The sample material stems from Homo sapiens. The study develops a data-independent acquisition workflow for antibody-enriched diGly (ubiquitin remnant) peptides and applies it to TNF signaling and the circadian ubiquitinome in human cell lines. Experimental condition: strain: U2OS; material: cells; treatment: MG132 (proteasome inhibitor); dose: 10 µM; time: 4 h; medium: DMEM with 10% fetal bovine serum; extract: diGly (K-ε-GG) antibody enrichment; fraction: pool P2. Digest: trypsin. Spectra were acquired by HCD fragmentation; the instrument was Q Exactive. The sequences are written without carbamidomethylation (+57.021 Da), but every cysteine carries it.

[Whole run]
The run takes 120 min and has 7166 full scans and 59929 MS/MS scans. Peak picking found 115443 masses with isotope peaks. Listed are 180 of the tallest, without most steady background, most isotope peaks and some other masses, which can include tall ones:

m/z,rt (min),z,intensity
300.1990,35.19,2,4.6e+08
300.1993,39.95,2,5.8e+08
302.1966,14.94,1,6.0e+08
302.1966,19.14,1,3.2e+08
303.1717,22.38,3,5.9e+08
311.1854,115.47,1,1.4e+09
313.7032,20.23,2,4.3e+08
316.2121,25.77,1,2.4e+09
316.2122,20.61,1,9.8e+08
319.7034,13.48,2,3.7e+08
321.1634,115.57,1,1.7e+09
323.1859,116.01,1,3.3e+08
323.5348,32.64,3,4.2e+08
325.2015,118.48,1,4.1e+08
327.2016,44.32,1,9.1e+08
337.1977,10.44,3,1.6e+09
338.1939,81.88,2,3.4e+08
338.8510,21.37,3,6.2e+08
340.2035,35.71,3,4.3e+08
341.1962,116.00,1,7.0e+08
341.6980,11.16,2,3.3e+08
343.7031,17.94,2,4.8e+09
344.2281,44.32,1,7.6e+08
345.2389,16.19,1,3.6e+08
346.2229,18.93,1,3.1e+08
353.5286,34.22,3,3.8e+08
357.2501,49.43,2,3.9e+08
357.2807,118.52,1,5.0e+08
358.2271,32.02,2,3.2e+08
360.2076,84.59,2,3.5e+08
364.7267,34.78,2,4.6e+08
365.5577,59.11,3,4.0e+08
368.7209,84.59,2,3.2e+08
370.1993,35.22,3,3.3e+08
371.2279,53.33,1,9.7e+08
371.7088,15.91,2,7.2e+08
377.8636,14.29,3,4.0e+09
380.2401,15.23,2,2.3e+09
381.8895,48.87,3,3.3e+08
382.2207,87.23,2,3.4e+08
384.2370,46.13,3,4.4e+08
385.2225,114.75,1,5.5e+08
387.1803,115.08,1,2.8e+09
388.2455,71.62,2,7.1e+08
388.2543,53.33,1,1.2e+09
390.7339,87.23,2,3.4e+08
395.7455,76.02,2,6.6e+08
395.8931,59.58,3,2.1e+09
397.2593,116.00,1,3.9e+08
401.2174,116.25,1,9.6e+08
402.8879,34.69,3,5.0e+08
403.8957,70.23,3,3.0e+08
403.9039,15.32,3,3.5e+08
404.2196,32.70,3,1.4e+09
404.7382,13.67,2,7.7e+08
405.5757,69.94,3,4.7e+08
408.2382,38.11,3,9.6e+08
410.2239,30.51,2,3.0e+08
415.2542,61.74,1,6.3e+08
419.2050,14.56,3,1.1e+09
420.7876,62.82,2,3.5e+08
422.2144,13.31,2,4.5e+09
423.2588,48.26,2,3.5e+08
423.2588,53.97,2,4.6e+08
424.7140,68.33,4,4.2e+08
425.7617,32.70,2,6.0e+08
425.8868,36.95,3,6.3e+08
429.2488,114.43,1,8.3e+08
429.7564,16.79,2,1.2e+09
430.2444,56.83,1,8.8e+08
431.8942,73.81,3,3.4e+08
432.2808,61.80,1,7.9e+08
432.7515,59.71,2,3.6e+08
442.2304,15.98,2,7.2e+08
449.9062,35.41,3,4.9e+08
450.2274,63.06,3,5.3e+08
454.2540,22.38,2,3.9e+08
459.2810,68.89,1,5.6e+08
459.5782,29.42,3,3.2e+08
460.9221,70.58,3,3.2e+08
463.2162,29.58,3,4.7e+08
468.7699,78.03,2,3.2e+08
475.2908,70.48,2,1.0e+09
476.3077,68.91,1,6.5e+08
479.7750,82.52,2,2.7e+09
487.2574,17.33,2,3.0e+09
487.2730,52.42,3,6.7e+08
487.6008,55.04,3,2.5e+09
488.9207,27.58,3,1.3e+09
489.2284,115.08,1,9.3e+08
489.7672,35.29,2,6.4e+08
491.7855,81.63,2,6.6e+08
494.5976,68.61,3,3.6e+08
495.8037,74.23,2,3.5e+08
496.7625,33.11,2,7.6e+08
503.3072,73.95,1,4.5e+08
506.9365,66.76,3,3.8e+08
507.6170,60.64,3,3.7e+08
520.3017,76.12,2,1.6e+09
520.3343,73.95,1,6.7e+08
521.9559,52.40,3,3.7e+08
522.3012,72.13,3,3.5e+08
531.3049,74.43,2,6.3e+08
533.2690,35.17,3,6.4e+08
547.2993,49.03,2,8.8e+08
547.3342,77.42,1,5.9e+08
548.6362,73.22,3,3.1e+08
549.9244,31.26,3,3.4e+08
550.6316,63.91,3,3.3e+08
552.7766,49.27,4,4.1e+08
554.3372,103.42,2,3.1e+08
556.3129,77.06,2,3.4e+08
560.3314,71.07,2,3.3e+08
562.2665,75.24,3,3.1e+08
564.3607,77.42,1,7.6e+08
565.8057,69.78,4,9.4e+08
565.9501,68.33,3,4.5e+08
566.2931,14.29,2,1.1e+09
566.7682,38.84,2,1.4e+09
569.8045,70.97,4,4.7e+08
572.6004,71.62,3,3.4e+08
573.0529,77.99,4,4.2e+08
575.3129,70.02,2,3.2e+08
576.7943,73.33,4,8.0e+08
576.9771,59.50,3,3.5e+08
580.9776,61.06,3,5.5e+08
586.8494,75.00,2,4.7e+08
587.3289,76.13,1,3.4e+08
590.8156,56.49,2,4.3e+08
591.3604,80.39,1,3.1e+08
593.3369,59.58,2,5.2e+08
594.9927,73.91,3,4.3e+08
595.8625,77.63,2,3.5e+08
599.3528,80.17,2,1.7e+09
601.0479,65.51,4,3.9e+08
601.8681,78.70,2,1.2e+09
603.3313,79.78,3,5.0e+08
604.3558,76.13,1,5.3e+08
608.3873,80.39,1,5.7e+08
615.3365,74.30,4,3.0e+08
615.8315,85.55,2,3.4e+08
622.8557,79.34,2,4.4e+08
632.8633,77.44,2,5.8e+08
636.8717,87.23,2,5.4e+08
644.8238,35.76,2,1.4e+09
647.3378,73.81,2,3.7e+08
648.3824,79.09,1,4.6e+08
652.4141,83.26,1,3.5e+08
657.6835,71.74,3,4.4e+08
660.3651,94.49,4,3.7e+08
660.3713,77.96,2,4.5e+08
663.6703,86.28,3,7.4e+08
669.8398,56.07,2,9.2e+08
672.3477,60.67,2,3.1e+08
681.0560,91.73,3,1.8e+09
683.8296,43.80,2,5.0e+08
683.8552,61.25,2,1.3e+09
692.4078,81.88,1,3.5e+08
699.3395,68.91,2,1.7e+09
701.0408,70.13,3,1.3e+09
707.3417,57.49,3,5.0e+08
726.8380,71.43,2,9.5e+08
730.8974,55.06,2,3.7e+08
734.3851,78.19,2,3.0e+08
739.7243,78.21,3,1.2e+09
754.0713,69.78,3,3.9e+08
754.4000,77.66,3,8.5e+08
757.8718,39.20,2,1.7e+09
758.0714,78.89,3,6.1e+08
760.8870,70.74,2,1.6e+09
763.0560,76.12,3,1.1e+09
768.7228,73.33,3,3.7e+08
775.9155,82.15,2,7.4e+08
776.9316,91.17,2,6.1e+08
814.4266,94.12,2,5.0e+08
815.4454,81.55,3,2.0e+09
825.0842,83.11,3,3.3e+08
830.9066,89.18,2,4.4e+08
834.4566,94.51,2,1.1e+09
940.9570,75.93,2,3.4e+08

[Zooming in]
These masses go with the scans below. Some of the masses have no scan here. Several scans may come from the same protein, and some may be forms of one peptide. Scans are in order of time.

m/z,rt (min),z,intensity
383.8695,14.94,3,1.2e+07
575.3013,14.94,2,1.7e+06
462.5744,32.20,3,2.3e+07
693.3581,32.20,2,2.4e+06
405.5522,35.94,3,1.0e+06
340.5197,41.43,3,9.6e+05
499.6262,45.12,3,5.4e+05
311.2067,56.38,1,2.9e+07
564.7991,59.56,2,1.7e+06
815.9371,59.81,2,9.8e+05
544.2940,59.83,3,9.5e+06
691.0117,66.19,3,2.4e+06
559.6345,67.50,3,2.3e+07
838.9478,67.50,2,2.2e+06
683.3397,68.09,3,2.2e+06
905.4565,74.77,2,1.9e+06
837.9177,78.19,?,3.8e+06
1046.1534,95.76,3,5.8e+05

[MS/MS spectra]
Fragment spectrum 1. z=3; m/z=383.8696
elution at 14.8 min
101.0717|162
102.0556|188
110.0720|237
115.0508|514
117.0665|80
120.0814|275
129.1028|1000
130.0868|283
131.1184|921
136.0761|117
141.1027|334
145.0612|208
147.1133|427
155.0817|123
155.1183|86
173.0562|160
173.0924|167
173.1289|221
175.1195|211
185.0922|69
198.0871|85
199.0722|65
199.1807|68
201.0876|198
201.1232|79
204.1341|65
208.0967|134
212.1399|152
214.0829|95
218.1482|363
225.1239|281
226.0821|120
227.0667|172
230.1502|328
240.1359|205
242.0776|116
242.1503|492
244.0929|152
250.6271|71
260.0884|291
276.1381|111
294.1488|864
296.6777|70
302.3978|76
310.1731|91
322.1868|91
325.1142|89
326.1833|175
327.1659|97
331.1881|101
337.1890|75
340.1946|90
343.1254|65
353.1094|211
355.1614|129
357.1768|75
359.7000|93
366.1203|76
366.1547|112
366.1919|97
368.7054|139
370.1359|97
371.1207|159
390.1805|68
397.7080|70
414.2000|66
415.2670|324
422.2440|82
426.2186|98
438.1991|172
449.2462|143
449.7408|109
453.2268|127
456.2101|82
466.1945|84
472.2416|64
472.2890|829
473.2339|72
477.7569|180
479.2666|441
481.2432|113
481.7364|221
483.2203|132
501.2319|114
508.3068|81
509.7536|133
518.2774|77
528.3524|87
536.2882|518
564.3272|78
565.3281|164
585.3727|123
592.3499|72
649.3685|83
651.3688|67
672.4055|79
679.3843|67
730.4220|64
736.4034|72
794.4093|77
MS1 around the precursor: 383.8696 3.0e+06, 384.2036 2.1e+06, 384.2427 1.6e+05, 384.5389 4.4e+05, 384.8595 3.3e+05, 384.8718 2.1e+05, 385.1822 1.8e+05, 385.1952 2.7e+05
Peak labels:
| m/z | ion |
|---|---|
| 147.11 | y1 |
| 294.15 | y2 |
| 536.29 | y3 |
| 649.37 | y4 |
| 736.40 | y5 |
| 368.71 | y5++ |
| 242.15 | b2 |
| 357.18 | b3 |
| 414.20 | b4 |
| 501.23 | b5 |
| 129.10 | y1-H2O |
| 130.09 | y1-NH3 |
| 230.15 | y2-CH4SO |
| 276.14 | y2-H2O |
| 472.29 | y3-CH4SO |
| 518.28 | y3-H2O |
| 585.37 | y4-CH4SO |
| 672.41 | y5-CH4SO |
| 359.70 | y5-H2O++ |
| 509.75 | y8-H2O++ |
| 225.12 | b2-NH3 |
| 483.22 | b5-H2O |
| 473.23 | a5 |
| 242.08 | DGS-H2O internal |
| 260.09 | DGS internal |
| 101.07 | imm Q |
Possible peptides:
1. LQDGSIK[GG]M[Oxidation]K - 0.99

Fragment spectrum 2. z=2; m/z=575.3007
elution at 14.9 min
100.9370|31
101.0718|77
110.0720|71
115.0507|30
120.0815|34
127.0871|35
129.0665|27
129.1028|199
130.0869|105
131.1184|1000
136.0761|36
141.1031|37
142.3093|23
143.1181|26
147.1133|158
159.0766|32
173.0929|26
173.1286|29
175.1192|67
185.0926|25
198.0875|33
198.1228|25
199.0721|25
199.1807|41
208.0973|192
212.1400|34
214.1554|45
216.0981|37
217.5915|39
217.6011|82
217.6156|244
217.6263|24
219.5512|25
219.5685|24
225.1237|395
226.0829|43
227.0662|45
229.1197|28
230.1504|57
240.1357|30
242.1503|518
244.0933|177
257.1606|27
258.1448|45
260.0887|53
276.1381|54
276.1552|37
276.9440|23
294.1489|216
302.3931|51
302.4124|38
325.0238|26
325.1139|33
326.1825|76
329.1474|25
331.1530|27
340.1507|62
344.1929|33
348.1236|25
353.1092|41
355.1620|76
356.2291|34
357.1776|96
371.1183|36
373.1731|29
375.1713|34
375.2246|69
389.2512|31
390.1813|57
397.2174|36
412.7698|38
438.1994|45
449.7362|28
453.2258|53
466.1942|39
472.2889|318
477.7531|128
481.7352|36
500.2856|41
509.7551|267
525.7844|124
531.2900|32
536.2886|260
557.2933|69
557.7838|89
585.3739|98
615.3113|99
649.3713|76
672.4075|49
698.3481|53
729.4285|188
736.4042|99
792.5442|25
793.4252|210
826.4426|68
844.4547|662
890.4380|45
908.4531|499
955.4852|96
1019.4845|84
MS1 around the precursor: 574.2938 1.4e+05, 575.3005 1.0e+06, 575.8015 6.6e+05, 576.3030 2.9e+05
Same neutral mass as scan 1, at another charge and at about the same time. Recurring here: scan 1's b2, b3, y1, y2, y3, y4 and y5.
Peak labels:
| m/z | ion |
|---|---|
| 147.11 | y1 |
| 294.15 | y2 |
| 536.29 | y3 |
| 649.37 | y4 |
| 736.40 | y5 |
| 793.43 | y6 |
| 397.22 | y6++ |
| 908.45 | y7 |
| 242.15 | b2 |
| 357.18 | b3 |
| 129.10 | y1-H2O |
| 130.09 | y1-NH3 |
| 230.15 | y2-CH4SO |
| 276.14 | y2-H2O |
| 472.29 | y3-CH4SO |
| 585.37 | y4-CH4SO |
| 672.41 | y5-CH4SO |
| 729.43 | y6-CH4SO |
| 844.45 | y7-CH4SO |
| 890.44 | y7-H2O |
| 1019.48 | y8-NH3 |
| 509.76 | y8-H2O++ |
| 225.12 | b2-NH3 |
| 340.15 | b3-NH3 |
| 214.16 | a2 |
| 240.14 | GSI-H2O internal |
| 258.14 | GSI internal |
| 260.09 | DGS internal |
| 373.17 | DGSI internal |
| 500.29 | GSIK[GG] internal |
| 101.07 | imm Q |
Possible peptides:
1. LQDGSIK[GG]M[Oxidation]K - 0.99

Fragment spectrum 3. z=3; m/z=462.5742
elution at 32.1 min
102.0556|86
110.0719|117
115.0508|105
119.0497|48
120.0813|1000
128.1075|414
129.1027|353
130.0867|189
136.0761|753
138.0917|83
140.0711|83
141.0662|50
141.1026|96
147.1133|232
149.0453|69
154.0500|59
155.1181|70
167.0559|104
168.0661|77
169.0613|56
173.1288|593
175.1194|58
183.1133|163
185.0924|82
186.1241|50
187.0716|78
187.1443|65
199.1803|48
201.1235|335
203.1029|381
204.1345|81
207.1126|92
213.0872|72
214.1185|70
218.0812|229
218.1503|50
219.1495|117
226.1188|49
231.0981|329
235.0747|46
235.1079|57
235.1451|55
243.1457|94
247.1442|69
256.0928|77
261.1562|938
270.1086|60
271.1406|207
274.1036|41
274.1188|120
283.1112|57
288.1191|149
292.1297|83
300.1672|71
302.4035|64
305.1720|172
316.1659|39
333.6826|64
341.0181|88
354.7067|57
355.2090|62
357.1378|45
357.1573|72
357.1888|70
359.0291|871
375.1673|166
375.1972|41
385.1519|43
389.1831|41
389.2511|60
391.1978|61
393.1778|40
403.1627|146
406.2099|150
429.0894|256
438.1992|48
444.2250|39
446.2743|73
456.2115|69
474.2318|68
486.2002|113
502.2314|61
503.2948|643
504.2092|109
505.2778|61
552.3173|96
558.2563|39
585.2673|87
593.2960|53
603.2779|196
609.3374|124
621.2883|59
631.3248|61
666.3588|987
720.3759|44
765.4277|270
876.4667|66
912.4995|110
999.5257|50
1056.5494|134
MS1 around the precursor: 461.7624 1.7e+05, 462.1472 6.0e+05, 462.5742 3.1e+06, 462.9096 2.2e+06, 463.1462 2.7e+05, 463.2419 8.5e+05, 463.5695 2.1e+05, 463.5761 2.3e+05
Peak labels:
| m/z | ion |
|---|---|
| 147.11 | y1 |
| 204.13 | y2 |
| 261.16 | y3 |
| 503.29 | y4 |
| 666.36 | y5 |
| 333.68 | y5++ |
| 765.43 | y6 |
| 912.50 | y7 |
| 999.53 | y8 |
| 1056.55 | y9 |
| 593.30 | y10++ |
| 201.12 | b2 |
| 621.29 | b6 |
| 129.10 | y1-H2O |
| 130.09 | y1-NH3 |
| 186.12 | y2-H2O |
| 243.15 | y3-H2O |
| 183.11 | b2-H2O |
| 456.21 | b5-H2O |
| 603.28 | b6-H2O |
| 173.13 | a2 |
| 115.05 | GG internal |
| 169.06 | EG-H2O internal |
| 187.07 | EG internal |
| 203.10 | TE-CO internal |
| 207.11 | SF-CO internal |
| 213.09 | TE-H2O internal |
| 219.15 | FV-CO internal |
| 231.10 | TE internal |
| 235.11 | SF internal |
| 247.14 | FV internal |
| 256.09 | EGS-H2O internal |
| 270.11 | TEG-H2O internal |
| 274.10 | EGS internal |
| 274.12 | GSF-H2O internal |
| 288.12 | TEG internal |
| 292.13 | GSF internal |
| 300.17 | K[GG]G internal |
| 357.19 | K[GG]GG internal |
| 391.20 | GSFV internal |
| 406.21 | YK[GG] internal |
| 505.28 | VYK[GG] internal |
| 102.06 | imm E |
| 120.08 | imm F |
| 136.08 | imm Y |
Possible peptides:
1. VTEGSFVYK[GG]GGK - 0.99

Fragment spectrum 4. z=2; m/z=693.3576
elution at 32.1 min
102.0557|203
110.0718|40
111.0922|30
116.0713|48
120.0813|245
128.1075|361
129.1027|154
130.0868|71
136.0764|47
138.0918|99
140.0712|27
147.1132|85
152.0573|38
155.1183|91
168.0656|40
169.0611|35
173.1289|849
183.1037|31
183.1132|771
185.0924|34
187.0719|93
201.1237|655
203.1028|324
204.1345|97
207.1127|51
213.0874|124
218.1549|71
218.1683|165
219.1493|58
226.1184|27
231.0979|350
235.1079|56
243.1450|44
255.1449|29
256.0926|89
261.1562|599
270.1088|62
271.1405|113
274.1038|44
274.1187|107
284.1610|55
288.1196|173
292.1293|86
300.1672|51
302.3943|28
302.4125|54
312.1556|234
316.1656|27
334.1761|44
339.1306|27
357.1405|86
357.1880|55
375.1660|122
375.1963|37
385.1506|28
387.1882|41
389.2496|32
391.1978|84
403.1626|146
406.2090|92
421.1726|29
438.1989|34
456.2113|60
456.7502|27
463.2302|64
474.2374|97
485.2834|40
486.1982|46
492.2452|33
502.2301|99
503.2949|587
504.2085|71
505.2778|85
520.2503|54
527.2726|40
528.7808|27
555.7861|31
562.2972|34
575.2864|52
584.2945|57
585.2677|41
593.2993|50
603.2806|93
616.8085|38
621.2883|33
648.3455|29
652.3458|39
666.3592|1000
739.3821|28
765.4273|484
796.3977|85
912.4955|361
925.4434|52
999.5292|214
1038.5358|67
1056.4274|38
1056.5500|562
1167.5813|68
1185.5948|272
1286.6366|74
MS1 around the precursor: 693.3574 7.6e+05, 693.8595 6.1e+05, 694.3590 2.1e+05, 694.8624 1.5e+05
The same neutral mass as scan 3, in a different charge state and at about the same time. Shared peaks include that scan's y3, y4, y5, y6, y7, y8, y9 and y10++.
Peak labels:
| m/z | ion |
|---|---|
| 147.11 | y1 |
| 204.13 | y2 |
| 261.16 | y3 |
| 503.29 | y4 |
| 666.36 | y5 |
| 765.43 | y6 |
| 912.50 | y7 |
| 456.75 | y7++ |
| 999.53 | y8 |
| 1056.55 | y9 |
| 528.78 | y9++ |
| 1185.59 | y10 |
| 593.30 | y10++ |
| 1286.64 | y11 |
| 201.12 | b2 |
| 387.19 | b4 |
| 621.29 | b6 |
| 129.10 | y1-H2O |
| 130.09 | y1-NH3 |
| 243.15 | y3-H2O |
| 485.28 | y4-H2O |
| 1038.54 | y9-H2O |
| 1167.58 | y10-H2O |
| 584.29 | y10-H2O++ |
| 183.11 | b2-H2O |
| 312.16 | b3-H2O |
| 456.21 | b5-H2O |
| 603.28 | b6-H2O |
| 173.13 | a2 |
| 169.06 | EG-H2O internal |
| 187.07 | EG internal |
| 203.10 | TE-CO internal |
| 207.11 | SF-CO internal |
| 213.09 | TE-H2O internal |
| 231.10 | TE internal |
| 235.11 | SF internal |
| 256.09 | EGS-H2O internal |
| 270.11 | TEG-H2O internal |
| 274.10 | EGS internal |
| 274.12 | GSF-H2O internal |
| 288.12 | TEG internal |
| 292.13 | GSF internal |
| 300.17 | K[GG]G internal |
| 316.17 | SFV-H2O internal |
| 334.18 | SFV internal |
| 357.19 | K[GG]GG internal |
| 391.20 | GSFV internal |
| 406.21 | YK[GG] internal |
| 421.17 | EGSF internal |
| 463.23 | YK[GG]G internal |
| 505.28 | VYK[GG] internal |
| 520.25 | YK[GG]GG internal |
| 562.30 | VYK[GG]G internal |
| 652.35 | FVYK[GG] internal |
| 102.06 | imm E |
| 120.08 | imm F |
| 136.08 | imm Y |
Possible peptides:
1. VTEGSFVYK[GG]GGK - 0.99

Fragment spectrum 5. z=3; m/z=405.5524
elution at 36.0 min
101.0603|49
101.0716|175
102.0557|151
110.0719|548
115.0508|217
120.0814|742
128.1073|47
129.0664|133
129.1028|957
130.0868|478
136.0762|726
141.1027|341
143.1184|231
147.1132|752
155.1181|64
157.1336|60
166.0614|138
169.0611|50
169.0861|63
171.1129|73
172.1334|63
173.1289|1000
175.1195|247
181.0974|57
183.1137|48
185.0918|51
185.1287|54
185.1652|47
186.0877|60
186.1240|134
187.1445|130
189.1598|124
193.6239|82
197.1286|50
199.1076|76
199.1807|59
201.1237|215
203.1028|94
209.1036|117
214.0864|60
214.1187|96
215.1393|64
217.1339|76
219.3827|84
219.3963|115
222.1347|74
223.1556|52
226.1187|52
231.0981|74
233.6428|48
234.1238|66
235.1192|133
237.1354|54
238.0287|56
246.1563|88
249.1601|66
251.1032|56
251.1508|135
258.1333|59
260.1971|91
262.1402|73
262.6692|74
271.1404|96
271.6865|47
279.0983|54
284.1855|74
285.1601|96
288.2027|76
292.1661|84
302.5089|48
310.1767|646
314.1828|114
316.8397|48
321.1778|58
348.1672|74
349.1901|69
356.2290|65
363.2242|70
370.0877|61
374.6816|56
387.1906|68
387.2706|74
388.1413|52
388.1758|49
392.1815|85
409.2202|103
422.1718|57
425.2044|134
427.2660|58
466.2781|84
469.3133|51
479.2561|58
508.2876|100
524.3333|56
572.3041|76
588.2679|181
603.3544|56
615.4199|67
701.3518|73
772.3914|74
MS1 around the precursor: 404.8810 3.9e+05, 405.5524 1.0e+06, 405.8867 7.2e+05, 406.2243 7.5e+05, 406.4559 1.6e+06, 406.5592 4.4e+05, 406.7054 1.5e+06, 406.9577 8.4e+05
Peak labels:
| m/z | ion |
|---|---|
| 147.11 | y1 |
| 310.18 | y2 |
| 425.20 | y3 |
| 588.27 | y4 |
| 701.35 | y5 |
| 772.39 | y6 |
| 258.13 | y6+++ |
| 201.12 | b2 |
| 222.13 | b3++ |
| 129.10 | y1-H2O |
| 130.09 | y1-NH3 |
| 292.17 | y2-H2O |
| 183.11 | b2-H2O |
| 173.13 | a2 |
| 392.18 | LYD internal |
| 427.27 | K[GG]AL internal |
| 136.08 | imm Y |
Possible peptides:
1. TVK[GG]ALYDYK - 0.99

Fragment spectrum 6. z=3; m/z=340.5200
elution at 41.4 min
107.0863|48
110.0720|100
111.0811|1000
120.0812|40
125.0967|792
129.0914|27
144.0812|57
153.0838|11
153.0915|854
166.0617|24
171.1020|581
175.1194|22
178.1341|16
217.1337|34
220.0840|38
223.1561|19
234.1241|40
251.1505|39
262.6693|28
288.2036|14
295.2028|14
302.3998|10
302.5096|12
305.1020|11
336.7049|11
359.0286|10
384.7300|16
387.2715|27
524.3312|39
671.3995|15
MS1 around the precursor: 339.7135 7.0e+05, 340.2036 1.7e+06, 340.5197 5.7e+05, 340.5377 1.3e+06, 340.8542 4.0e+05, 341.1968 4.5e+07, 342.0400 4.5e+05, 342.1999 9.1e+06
Peak labels:
| m/z | ion |
|---|---|
| 175.12 | y1 |
| 288.20 | y2 |
| 387.27 | y3 |
| 524.33 | y4 |
| 262.67 | y4++ |
| 671.40 | y5 |
| 110.07 | imm H |
| 120.08 | imm F |
Possible peptides:
1. ANYFHVLR - 0.90

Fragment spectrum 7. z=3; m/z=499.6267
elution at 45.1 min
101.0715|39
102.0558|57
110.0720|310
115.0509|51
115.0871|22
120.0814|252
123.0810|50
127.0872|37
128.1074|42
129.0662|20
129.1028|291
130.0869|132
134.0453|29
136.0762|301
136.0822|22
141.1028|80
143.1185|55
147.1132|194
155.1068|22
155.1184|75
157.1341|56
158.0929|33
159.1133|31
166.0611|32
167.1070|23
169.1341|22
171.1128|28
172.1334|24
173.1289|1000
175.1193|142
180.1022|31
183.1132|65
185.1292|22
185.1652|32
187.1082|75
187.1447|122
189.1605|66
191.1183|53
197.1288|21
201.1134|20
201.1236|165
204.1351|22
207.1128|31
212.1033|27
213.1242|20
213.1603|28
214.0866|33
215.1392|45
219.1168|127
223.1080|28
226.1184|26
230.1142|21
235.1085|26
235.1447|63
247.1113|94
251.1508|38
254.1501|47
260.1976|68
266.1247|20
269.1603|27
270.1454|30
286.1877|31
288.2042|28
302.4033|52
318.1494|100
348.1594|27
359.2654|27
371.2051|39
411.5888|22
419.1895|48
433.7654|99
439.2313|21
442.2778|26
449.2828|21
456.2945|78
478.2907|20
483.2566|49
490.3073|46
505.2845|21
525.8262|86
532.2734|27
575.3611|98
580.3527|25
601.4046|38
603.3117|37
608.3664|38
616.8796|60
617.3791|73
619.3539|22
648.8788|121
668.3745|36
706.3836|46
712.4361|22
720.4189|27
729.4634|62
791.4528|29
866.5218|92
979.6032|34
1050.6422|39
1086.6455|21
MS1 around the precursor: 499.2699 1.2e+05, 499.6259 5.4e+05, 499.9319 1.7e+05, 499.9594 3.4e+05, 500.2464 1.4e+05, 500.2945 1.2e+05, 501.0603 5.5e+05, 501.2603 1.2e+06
Peak labels:
| m/z | ion |
|---|---|
| 147.11 | y1 |
| 260.20 | y2 |
| 359.27 | y3 |
| 601.40 | y4 |
| 729.46 | y5 |
| 866.52 | y6 |
| 433.77 | y6++ |
| 979.60 | y7 |
| 490.31 | y7++ |
| 1050.64 | y8 |
| 525.83 | y8++ |
| 575.36 | y9++ |
| 648.88 | y10++ |
| 201.12 | b2 |
| 348.16 | b3 |
| 129.10 | y1-H2O |
| 130.09 | y1-NH3 |
| 712.44 | y5-NH3 |
| 616.88 | y10-CH4SO++ |
| 183.11 | b2-H2O |
| 173.13 | a2 |
| 478.29 | p-CH4SO+++ |
| 143.12 | VA-CO internal |
| 157.13 | AI-CO internal |
| 171.11 | VA internal |
| 185.13 | AI internal |
| 185.17 | VL-CO internal |
| 213.16 | VL internal |
| 219.12 | M[Oxidation]V-CO internal |
| 247.11 | M[Oxidation]V internal |
| 251.15 | IH internal |
| 266.12 | HQ internal |
| 318.15 | M[Oxidation]VA internal |
| 371.21 | QK[GG] internal |
| 101.07 | imm Q |
| 110.07 | imm H |
| 617.38 | y10-CH4SO++ M+1 |
Possible peptides:
1. SLM[Oxidation]VAIHQK[GG]VLK - 0.99

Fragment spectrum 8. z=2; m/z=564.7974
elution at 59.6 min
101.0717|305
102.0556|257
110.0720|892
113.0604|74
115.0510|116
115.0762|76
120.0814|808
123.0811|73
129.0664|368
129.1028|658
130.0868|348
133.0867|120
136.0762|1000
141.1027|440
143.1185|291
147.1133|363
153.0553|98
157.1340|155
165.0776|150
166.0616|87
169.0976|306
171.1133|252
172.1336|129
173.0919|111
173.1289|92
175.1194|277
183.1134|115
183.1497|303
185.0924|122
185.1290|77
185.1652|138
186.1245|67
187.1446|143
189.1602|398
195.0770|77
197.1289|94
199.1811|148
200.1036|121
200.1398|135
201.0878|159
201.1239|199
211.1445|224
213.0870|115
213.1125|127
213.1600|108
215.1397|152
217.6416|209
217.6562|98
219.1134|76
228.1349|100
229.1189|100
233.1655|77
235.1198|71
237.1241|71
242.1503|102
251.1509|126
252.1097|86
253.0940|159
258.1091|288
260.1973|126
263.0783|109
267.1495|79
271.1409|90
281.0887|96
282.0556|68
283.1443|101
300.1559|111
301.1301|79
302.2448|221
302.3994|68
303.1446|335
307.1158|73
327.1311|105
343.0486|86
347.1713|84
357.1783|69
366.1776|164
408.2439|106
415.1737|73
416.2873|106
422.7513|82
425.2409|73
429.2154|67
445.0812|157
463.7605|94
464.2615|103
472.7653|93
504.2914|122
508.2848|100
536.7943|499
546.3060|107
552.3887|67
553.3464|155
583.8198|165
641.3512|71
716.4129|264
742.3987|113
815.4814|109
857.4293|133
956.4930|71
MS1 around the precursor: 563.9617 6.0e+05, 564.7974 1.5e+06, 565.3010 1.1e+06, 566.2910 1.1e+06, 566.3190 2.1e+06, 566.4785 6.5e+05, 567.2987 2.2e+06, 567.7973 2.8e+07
Peak labels: no assignments
Possible peptides: unassigned

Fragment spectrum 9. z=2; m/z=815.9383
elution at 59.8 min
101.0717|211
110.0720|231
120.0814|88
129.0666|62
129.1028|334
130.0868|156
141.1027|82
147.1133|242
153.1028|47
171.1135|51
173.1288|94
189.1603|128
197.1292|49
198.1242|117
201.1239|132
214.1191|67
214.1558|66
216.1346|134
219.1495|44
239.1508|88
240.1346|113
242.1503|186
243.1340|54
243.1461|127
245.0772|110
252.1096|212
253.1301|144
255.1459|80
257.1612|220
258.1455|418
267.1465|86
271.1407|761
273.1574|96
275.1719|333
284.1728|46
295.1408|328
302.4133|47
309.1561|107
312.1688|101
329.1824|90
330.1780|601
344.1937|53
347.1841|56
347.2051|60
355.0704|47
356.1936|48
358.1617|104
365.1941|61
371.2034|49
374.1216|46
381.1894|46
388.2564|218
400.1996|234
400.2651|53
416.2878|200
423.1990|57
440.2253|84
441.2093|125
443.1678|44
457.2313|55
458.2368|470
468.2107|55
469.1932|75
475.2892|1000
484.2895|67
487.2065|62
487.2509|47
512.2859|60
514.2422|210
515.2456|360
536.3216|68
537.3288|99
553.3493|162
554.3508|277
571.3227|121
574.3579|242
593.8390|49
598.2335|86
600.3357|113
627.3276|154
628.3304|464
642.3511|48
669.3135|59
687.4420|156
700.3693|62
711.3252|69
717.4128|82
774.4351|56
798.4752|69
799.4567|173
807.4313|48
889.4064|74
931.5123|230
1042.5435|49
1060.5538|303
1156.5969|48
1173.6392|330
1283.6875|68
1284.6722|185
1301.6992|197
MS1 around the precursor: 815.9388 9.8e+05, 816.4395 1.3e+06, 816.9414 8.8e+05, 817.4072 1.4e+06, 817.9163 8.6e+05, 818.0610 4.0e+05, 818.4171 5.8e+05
Peak labels:
| m/z | ion |
|---|---|
| 147.11 | y1 |
| 275.17 | y2 |
| 388.26 | y3 |
| 475.29 | y4 |
| 574.36 | y5 |
| 687.44 | y6 |
| 931.51 | y8 |
| 1060.55 | y9 |
| 1173.64 | y10 |
| 1301.70 | y11 |
| 330.18 | b2 |
| 458.24 | b3 |
| 571.32 | b4 |
| 700.37 | b5 |
| 1156.60 | b9 |
| 129.10 | y1-H2O |
| 130.09 | y1-NH3 |
| 257.16 | y2-H2O |
| 258.15 | y2-NH3 |
| 798.48 | y7-H2O |
| 799.46 | y7-NH3 |
| 1042.54 | y9-H2O |
| 1283.69 | y11-H2O |
| 1284.67 | y11-NH3 |
| 642.35 | y11-H2O++ |
| 312.17 | b2-H2O |
| 440.23 | b3-H2O |
| 441.21 | b3-NH3 |
| 807.43 | p-NH3++ |
| 173.13 | SL-CO internal |
| 201.12 | SL internal |
| 214.16 | QL-CO internal |
| 242.15 | QL internal |
| 243.13 | LE internal |
| 245.08 | ED internal |
| 329.18 | SLQ internal |
| 358.16 | LED internal |
| 371.20 | K[GG]Q internal |
| 374.12 | EDE internal |
| 457.23 | DELV internal |
| 484.29 | K[GG]QL internal |
| 487.21 | LEDE internal |
| 101.07 | imm Q |
Possible peptides:
1. SK[GG]QLEDELVSLQK - 0.99

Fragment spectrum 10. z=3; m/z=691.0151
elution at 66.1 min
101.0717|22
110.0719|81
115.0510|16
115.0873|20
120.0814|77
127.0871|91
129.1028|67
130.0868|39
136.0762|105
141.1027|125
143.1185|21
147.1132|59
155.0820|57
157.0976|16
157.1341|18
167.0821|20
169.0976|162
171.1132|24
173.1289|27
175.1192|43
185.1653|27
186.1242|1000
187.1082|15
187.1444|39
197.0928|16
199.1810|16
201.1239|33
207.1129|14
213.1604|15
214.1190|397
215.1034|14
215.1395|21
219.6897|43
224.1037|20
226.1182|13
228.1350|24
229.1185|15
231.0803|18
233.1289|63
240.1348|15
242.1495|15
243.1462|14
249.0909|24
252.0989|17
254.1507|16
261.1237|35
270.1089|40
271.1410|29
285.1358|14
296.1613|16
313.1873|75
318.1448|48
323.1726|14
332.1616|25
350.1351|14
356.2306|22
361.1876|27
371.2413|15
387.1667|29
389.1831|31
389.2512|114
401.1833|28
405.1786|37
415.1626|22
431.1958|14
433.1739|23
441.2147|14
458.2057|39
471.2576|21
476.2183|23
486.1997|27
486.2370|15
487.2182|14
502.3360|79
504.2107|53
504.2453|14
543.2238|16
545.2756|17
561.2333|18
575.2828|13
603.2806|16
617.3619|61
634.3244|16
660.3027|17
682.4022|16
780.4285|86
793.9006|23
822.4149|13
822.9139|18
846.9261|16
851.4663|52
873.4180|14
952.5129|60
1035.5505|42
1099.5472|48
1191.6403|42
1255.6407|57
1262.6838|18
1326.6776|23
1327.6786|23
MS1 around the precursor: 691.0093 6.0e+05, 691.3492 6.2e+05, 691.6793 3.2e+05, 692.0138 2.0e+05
Peak labels:
| m/z | ion |
|---|---|
| 147.11 | y1 |
| 389.25 | y2 |
| 502.34 | y3 |
| 617.36 | y4 |
| 780.43 | y5 |
| 851.47 | y6 |
| 952.51 | y7 |
| 1099.55 | y8 |
| 1255.64 | y10 |
| 1326.68 | y11 |
| 793.90 | y13++ |
| 822.41 | y14++ |
| 214.12 | b2 |
| 313.19 | b3 |
| 873.42 | b9 |
| 129.10 | y1-H2O |
| 130.09 | y1-NH3 |
| 371.24 | y2-H2O |
| 1035.55 | y8-CH4SO |
| 1191.64 | y10-CH4SO |
| 1262.68 | y11-CH4SO |
| 197.09 | b2-NH3 |
| 296.16 | b3-NH3 |
| 186.12 | a2 |
| 127.09 | GP-CO internal |
| 155.08 | GP internal |
| 157.10 | GV internal |
| 187.11 | VD-CO internal |
| 201.12 | DL-CO internal |
| 215.10 | VD internal |
| 228.14 | AGV internal |
| 229.12 | DL internal |
| 231.08 | M[Oxidation]T-H2O internal |
| 233.13 | PY-CO internal |
| 249.09 | M[Oxidation]T internal |
| 261.12 | PY internal |
| 270.11 | DGP internal |
| 318.14 | GPY internal |
| 332.16 | PYA internal |
| 350.14 | AYD internal |
| 356.23 | LK[GG] internal |
| 389.18 | GPYA internal |
| 405.18 | GVM[Oxidation]T internal |
| 433.17 | DGPY internal |
| 471.26 | DLK[GG] internal |
| 634.32 | YDLK[GG] internal |
| 136.08 | imm Y |
| 822.91 | y14++ M+1 |
| 1327.68 | y11 M+1 |
Possible peptides:
1. NVVDGPYAGVM[Oxidation]TAYDLK[GG]K - 0.90

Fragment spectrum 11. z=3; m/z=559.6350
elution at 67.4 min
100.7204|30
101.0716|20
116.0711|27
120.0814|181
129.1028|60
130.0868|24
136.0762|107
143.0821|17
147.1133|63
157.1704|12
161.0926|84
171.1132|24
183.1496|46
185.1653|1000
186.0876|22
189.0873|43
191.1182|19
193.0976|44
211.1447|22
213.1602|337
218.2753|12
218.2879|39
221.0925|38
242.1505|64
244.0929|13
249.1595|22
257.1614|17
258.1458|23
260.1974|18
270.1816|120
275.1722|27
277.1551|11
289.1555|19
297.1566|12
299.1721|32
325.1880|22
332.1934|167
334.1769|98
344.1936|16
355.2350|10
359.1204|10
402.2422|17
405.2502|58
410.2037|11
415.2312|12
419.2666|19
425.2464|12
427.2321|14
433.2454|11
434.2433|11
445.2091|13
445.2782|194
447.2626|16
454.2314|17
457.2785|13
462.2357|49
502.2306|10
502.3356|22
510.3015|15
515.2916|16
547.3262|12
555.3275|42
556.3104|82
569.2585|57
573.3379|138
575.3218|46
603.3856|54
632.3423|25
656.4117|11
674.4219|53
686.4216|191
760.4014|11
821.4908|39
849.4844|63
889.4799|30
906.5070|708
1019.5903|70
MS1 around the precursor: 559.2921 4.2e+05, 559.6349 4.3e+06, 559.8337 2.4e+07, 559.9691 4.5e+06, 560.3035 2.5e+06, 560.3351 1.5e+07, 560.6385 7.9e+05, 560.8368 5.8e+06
Peak labels:
| m/z | ion |
|---|---|
| 147.11 | y1 |
| 260.20 | y2 |
| 502.34 | y3 |
| 603.39 | y4 |
| 674.42 | y5 |
| 821.49 | y6 |
| 189.09 | b2 |
| 129.10 | y1-H2O |
| 130.09 | y1-NH3 |
| 656.41 | y5-H2O |
| 402.24 | y6-H2O++ |
| 161.09 | a2 |
| 258.15 | a3 |
| 120.08 | imm F |
Possible peptides:
1. TSPLNEDVFATK[GG]IK - 0.90
Probably mixed in: VLGYIQLGQK (2+, m/z 559.83): b2 213.16, b3 270.18, y2 275.17, y3 332.19, b4 433.25, y4 445.28, y5 573.34, y6 686.42, y7 849.48, y8 906.51, y9 1019.59

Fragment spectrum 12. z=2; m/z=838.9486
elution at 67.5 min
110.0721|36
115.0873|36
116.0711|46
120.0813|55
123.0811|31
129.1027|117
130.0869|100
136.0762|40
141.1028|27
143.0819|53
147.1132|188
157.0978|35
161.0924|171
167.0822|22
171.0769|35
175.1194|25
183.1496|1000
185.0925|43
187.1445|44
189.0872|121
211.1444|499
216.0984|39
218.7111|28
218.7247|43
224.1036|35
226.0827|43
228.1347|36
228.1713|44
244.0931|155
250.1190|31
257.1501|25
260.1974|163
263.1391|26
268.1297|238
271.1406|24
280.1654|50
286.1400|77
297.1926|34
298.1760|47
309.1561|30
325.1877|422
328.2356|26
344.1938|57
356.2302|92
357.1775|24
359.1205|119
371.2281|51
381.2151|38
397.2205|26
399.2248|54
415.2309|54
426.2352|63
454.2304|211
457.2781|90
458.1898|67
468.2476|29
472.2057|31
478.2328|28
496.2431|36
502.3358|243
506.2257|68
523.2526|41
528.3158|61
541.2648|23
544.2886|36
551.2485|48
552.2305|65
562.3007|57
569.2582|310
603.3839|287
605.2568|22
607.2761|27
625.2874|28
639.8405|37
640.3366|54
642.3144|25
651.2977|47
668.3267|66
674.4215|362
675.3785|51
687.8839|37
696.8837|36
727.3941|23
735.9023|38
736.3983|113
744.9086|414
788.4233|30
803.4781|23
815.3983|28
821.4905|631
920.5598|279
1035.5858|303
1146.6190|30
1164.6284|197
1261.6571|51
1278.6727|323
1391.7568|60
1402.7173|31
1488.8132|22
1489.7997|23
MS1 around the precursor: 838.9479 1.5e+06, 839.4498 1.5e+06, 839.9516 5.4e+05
The same neutral mass as scan 11, at another charge and at about the same time. Shared peaks include scan 11's b2, y1, y2, y3, y4, y5 and y6.
Peak labels:
| m/z | ion |
|---|---|
| 147.11 | y1 |
| 260.20 | y2 |
| 502.34 | y3 |
| 603.38 | y4 |
| 674.42 | y5 |
| 821.49 | y6 |
| 920.56 | y7 |
| 1035.59 | y8 |
| 1164.63 | y9 |
| 1278.67 | y10 |
| 639.84 | y10++ |
| 1391.76 | y11 |
| 1488.81 | y12 |
| 744.91 | y12++ |
| 788.42 | y13++ |
| 189.09 | b2 |
| 286.14 | b3 |
| 399.22 | b4 |
| 642.31 | b6 |
| 129.10 | y1-H2O |
| 130.09 | y1-NH3 |
| 803.48 | y6-H2O |
| 1146.62 | y9-H2O |
| 1261.66 | y10-NH3 |
| 735.90 | y12-H2O++ |
| 736.40 | y12-NH3++ |
| 171.08 | b2-H2O |
| 268.13 | b3-H2O |
| 381.22 | b4-H2O |
| 496.24 | b5-NH3 |
| 625.29 | b6-NH3 |
| 161.09 | a2 |
| 371.23 | a4 |
| 157.10 | SP-CO internal |
| 167.08 | SP-H2O internal |
| 183.15 | PL-CO internal |
| 185.09 | SP internal |
| 211.14 | PL internal |
| 216.10 | NE-CO internal |
| 226.08 | NE-H2O internal |
| 228.13 | LN internal |
| 244.09 | NE internal |
| 280.17 | SPL-H2O internal |
| 298.18 | SPL internal |
| 325.19 | PLN internal |
| 328.24 | K[GG]I-CO internal |
| 344.19 | TK[GG] internal |
| 356.23 | K[GG]I internal |
| 357.18 | LNE internal |
| 359.12 | NED internal |
| 397.22 | ATK[GG]-H2O internal |
| 415.23 | ATK[GG] internal |
| 454.23 | PLNE internal |
| 457.28 | TK[GG]I internal |
| 458.19 | NEDV internal |
| 472.21 | LNED internal |
| 528.32 | ATK[GG]I internal |
| 562.30 | FATK[GG] internal |
| 569.26 | PLNED internal |
| 668.33 | PLNEDV internal |
| 120.08 | imm F |
| 640.34 | y10++ M+1 |
Possible peptides:
1. TSPLNEDVFATK[GG]IK - 0.99

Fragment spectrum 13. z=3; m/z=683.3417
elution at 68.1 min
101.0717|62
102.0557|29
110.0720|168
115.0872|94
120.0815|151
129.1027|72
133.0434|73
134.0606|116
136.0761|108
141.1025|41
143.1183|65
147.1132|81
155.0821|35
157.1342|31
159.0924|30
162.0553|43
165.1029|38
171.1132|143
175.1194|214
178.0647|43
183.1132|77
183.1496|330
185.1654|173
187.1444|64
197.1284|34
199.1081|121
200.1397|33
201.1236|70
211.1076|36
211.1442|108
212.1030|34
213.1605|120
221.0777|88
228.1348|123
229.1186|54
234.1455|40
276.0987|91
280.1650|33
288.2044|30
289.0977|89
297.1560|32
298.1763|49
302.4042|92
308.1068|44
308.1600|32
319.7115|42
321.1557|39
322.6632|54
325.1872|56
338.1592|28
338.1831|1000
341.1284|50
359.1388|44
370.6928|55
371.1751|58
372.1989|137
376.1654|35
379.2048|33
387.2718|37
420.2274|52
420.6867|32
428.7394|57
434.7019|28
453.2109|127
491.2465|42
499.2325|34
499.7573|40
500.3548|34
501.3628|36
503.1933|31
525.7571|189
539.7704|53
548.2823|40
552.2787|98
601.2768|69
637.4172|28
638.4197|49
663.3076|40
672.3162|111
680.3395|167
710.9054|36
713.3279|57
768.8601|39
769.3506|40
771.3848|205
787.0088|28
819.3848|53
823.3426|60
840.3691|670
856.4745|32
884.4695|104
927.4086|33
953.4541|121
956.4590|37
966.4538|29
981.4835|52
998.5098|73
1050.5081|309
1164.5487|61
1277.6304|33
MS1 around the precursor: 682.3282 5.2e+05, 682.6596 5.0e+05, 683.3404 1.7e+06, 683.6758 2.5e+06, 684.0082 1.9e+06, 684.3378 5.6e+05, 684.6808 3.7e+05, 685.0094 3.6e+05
Peak labels:
| m/z | ion |
|---|---|
| 175.12 | y1 |
| 338.18 | y2 |
| 453.21 | y3 |
| 552.28 | y4 |
| 680.34 | y5 |
| 840.37 | y6 |
| 420.69 | y6++ |
| 953.45 | y7 |
| 1050.51 | y8 |
| 525.76 | y8++ |
| 1164.55 | y9 |
| 1277.63 | y10 |
| 199.11 | b2 |
| 359.14 | b3 |
| 601.28 | b4 |
| 672.32 | b5 |
| 771.38 | b6 |
| 884.47 | b7 |
| 998.51 | b8 |
| 499.76 | b8++ |
| 548.28 | b9++ |
| 321.16 | y2-NH3 |
| 663.31 | y5-NH3 |
| 823.34 | y6-NH3 |
| 341.13 | b3-H2O |
| 981.48 | b8-NH3 |
| 491.25 | b8-NH3++ |
| 539.77 | b9-NH3++ |
| 171.11 | a2 |
| 856.47 | a7 |
| 183.15 | PL-CO internal |
| 185.17 | VL-CO internal |
| 200.14 | LN-CO internal |
| 211.14 | PL internal |
| 212.10 | NP internal |
| 213.16 | VL internal |
| 228.13 | LN internal |
| 289.10 | CQ internal |
| 325.19 | LNP internal |
| 371.18 | PLC internal |
| 499.23 | PLCQ internal |
| 503.19 | CQVD internal |
| 713.33 | PLCQVD internal |
| 101.07 | imm Q |
| 133.04 | imm C(cam) |
| 136.08 | imm Y |
Possible peptides:
1. PTCK[GG]AVLNPLCQVDYR - 0.99

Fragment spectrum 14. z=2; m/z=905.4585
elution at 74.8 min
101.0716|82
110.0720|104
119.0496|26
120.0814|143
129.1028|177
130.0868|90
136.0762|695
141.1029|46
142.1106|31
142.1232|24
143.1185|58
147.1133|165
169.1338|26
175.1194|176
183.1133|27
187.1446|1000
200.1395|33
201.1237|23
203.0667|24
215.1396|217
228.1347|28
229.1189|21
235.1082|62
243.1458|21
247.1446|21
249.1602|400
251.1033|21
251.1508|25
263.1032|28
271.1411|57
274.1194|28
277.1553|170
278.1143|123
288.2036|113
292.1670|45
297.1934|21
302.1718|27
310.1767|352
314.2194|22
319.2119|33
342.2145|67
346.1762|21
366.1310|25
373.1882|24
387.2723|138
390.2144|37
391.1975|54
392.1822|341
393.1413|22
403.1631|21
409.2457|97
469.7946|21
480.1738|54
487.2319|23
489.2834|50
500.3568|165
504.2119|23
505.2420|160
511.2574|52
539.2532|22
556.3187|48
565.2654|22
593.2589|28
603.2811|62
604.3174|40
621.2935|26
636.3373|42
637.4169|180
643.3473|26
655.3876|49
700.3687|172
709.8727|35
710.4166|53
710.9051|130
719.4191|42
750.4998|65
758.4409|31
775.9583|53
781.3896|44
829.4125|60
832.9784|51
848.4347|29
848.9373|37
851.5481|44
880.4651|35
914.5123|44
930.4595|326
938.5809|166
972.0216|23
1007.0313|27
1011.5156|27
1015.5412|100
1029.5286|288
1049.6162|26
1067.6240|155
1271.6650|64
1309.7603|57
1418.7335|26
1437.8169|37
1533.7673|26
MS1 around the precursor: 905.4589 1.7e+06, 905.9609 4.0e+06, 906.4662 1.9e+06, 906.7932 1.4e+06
Peak labels:
| m/z | ion |
|---|---|
| 147.11 | y1 |
| 310.18 | y2 |
| 409.25 | y3 |
| 556.32 | y4 |
| 643.35 | y5 |
| 700.37 | y6 |
| 829.41 | y7 |
| 930.46 | y8 |
| 1029.53 | y9 |
| 1271.67 | y10 |
| 636.34 | y10++ |
| 1418.73 | y11 |
| 709.87 | y11++ |
| 1533.77 | y12 |
| 277.16 | b2 |
| 392.18 | b3 |
| 539.25 | b4 |
| 781.39 | b5 |
| 880.47 | b6 |
| 129.10 | y1-H2O |
| 130.09 | y1-NH3 |
| 292.17 | y2-H2O |
| 1011.52 | y9-H2O |
| 249.16 | a2 |
| 511.26 | a4 |
| 183.11 | VT-H2O internal |
| 201.12 | VT internal |
| 229.12 | LD internal |
| 235.11 | SF internal |
| 247.14 | FV internal |
| 263.10 | DF internal |
| 314.22 | K[GG]V-CO internal |
| 342.21 | K[GG]V internal |
| 390.21 | FK[GG] internal |
| 391.20 | GSFV internal |
| 489.28 | FK[GG]V internal |
| 505.24 | DFK[GG] internal |
| 120.08 | imm F |
| 136.08 | imm Y |
Possible peptides:
1. YLDFK[GG]VTEGSFVYK - 0.99

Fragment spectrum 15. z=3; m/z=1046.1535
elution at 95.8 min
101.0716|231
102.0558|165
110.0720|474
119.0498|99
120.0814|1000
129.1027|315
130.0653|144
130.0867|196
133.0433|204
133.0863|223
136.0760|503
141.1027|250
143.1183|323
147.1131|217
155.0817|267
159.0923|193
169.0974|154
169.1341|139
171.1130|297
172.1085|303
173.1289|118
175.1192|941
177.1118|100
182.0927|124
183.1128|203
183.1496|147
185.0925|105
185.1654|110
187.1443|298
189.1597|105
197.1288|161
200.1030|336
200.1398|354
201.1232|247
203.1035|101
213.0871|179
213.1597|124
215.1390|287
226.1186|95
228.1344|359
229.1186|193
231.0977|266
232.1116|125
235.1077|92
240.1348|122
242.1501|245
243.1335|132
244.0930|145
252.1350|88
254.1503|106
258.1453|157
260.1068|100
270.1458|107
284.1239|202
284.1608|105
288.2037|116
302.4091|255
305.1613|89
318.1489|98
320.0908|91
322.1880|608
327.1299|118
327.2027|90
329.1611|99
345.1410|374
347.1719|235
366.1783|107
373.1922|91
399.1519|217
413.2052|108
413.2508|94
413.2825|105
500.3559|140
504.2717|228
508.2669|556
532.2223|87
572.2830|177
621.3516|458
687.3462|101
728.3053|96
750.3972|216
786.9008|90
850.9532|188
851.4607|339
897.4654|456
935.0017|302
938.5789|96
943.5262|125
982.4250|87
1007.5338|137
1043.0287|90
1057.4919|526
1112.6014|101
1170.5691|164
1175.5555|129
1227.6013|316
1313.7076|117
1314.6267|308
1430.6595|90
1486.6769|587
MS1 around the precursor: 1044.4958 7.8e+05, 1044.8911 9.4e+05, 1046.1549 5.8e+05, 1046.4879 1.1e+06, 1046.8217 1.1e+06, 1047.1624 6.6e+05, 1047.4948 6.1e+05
Peak labels:
| m/z | ion |
|---|---|
| 175.12 | y1 |
| 322.19 | y2 |
| 508.27 | y3 |
| 621.35 | y4 |
| 750.40 | y5 |
| 897.47 | y6 |
| 1057.49 | y7 |
| 1170.57 | y8 |
| 1227.60 | y9 |
| 1314.63 | y10 |
| 1486.68 | y12 |
| 200.10 | b2 |
| 347.17 | b3 |
| 305.16 | y2-NH3 |
| 182.09 | b2-H2O |
| 329.16 | b3-H2O |
| 572.28 | b4-NH3 |
| 1175.56 | b10-H2O |
| 101.07 | a1 |
| 172.11 | a2 |
| 240.13 | SGL-H2O internal |
| 258.15 | SGL internal |
| 318.15 | M[Oxidation]GL internal |
| 320.09 | DM[Oxidation]G internal |
| 327.13 | TEN-H2O internal |
| 345.14 | TEN internal |
| 102.06 | imm E |
| 120.08 | imm F |
| 133.04 | imm C(cam) |
| 159.09 | imm W |
Possible peptides:
1. QAFK[GG]TADM[Oxidation]GLTENIGDSGLCFELWFR - 0.99

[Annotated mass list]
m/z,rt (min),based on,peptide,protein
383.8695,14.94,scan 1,LQDGSIK[GG]M[Oxidation]K,PCMT1
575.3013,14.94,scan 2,LQDGSIK[GG]M[Oxidation]K,PCMT1
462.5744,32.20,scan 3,VTEGSFVYK[GG]GGK,GDI2
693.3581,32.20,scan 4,VTEGSFVYK[GG]GGK,GDI2
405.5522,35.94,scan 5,TVK[GG]ALYDYK,PLCG2
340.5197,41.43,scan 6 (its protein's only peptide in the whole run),ANYFHVLR,OGDHL (rests on one peptide)
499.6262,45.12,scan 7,SLM[Oxidation]VAIHQK[GG]VLK,PER3
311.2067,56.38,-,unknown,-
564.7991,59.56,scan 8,unknown,-
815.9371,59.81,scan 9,SK[GG]QLEDELVSLQK,TPM1
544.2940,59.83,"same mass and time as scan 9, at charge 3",SK[GG]QLEDELVSLQK,TPM1
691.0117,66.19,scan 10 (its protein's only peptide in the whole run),NVVDGPYAGVM[Oxidation]TAYDLK[GG]K,MGAT5 (rests on one peptide)
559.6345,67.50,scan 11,TSPLNEDVFATK[GG]IK,PER3
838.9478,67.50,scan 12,TSPLNEDVFATK[GG]IK,PER3
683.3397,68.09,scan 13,PTCK[GG]AVLNPLCQVDYR,SEC23B
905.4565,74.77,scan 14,YLDFK[GG]VTEGSFVYK,GDI2
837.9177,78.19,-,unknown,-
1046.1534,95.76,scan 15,QAFK[GG]TADM[Oxidation]GLTENIGDSGLCFELWFR,ARHGEF40

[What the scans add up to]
- Scans 3, 4 and 14: 2 peptides of Rab GDP dissociation inhibitor beta (GDI2, P50395). These scans cover residues 99-115 of its 445 residues.
- Scans 7, 11 and 12: 2 peptides of Period circadian protein homolog 3 (PER3, P56645). These scans cover residues 317-328 and 378-391 of its 1201 residues.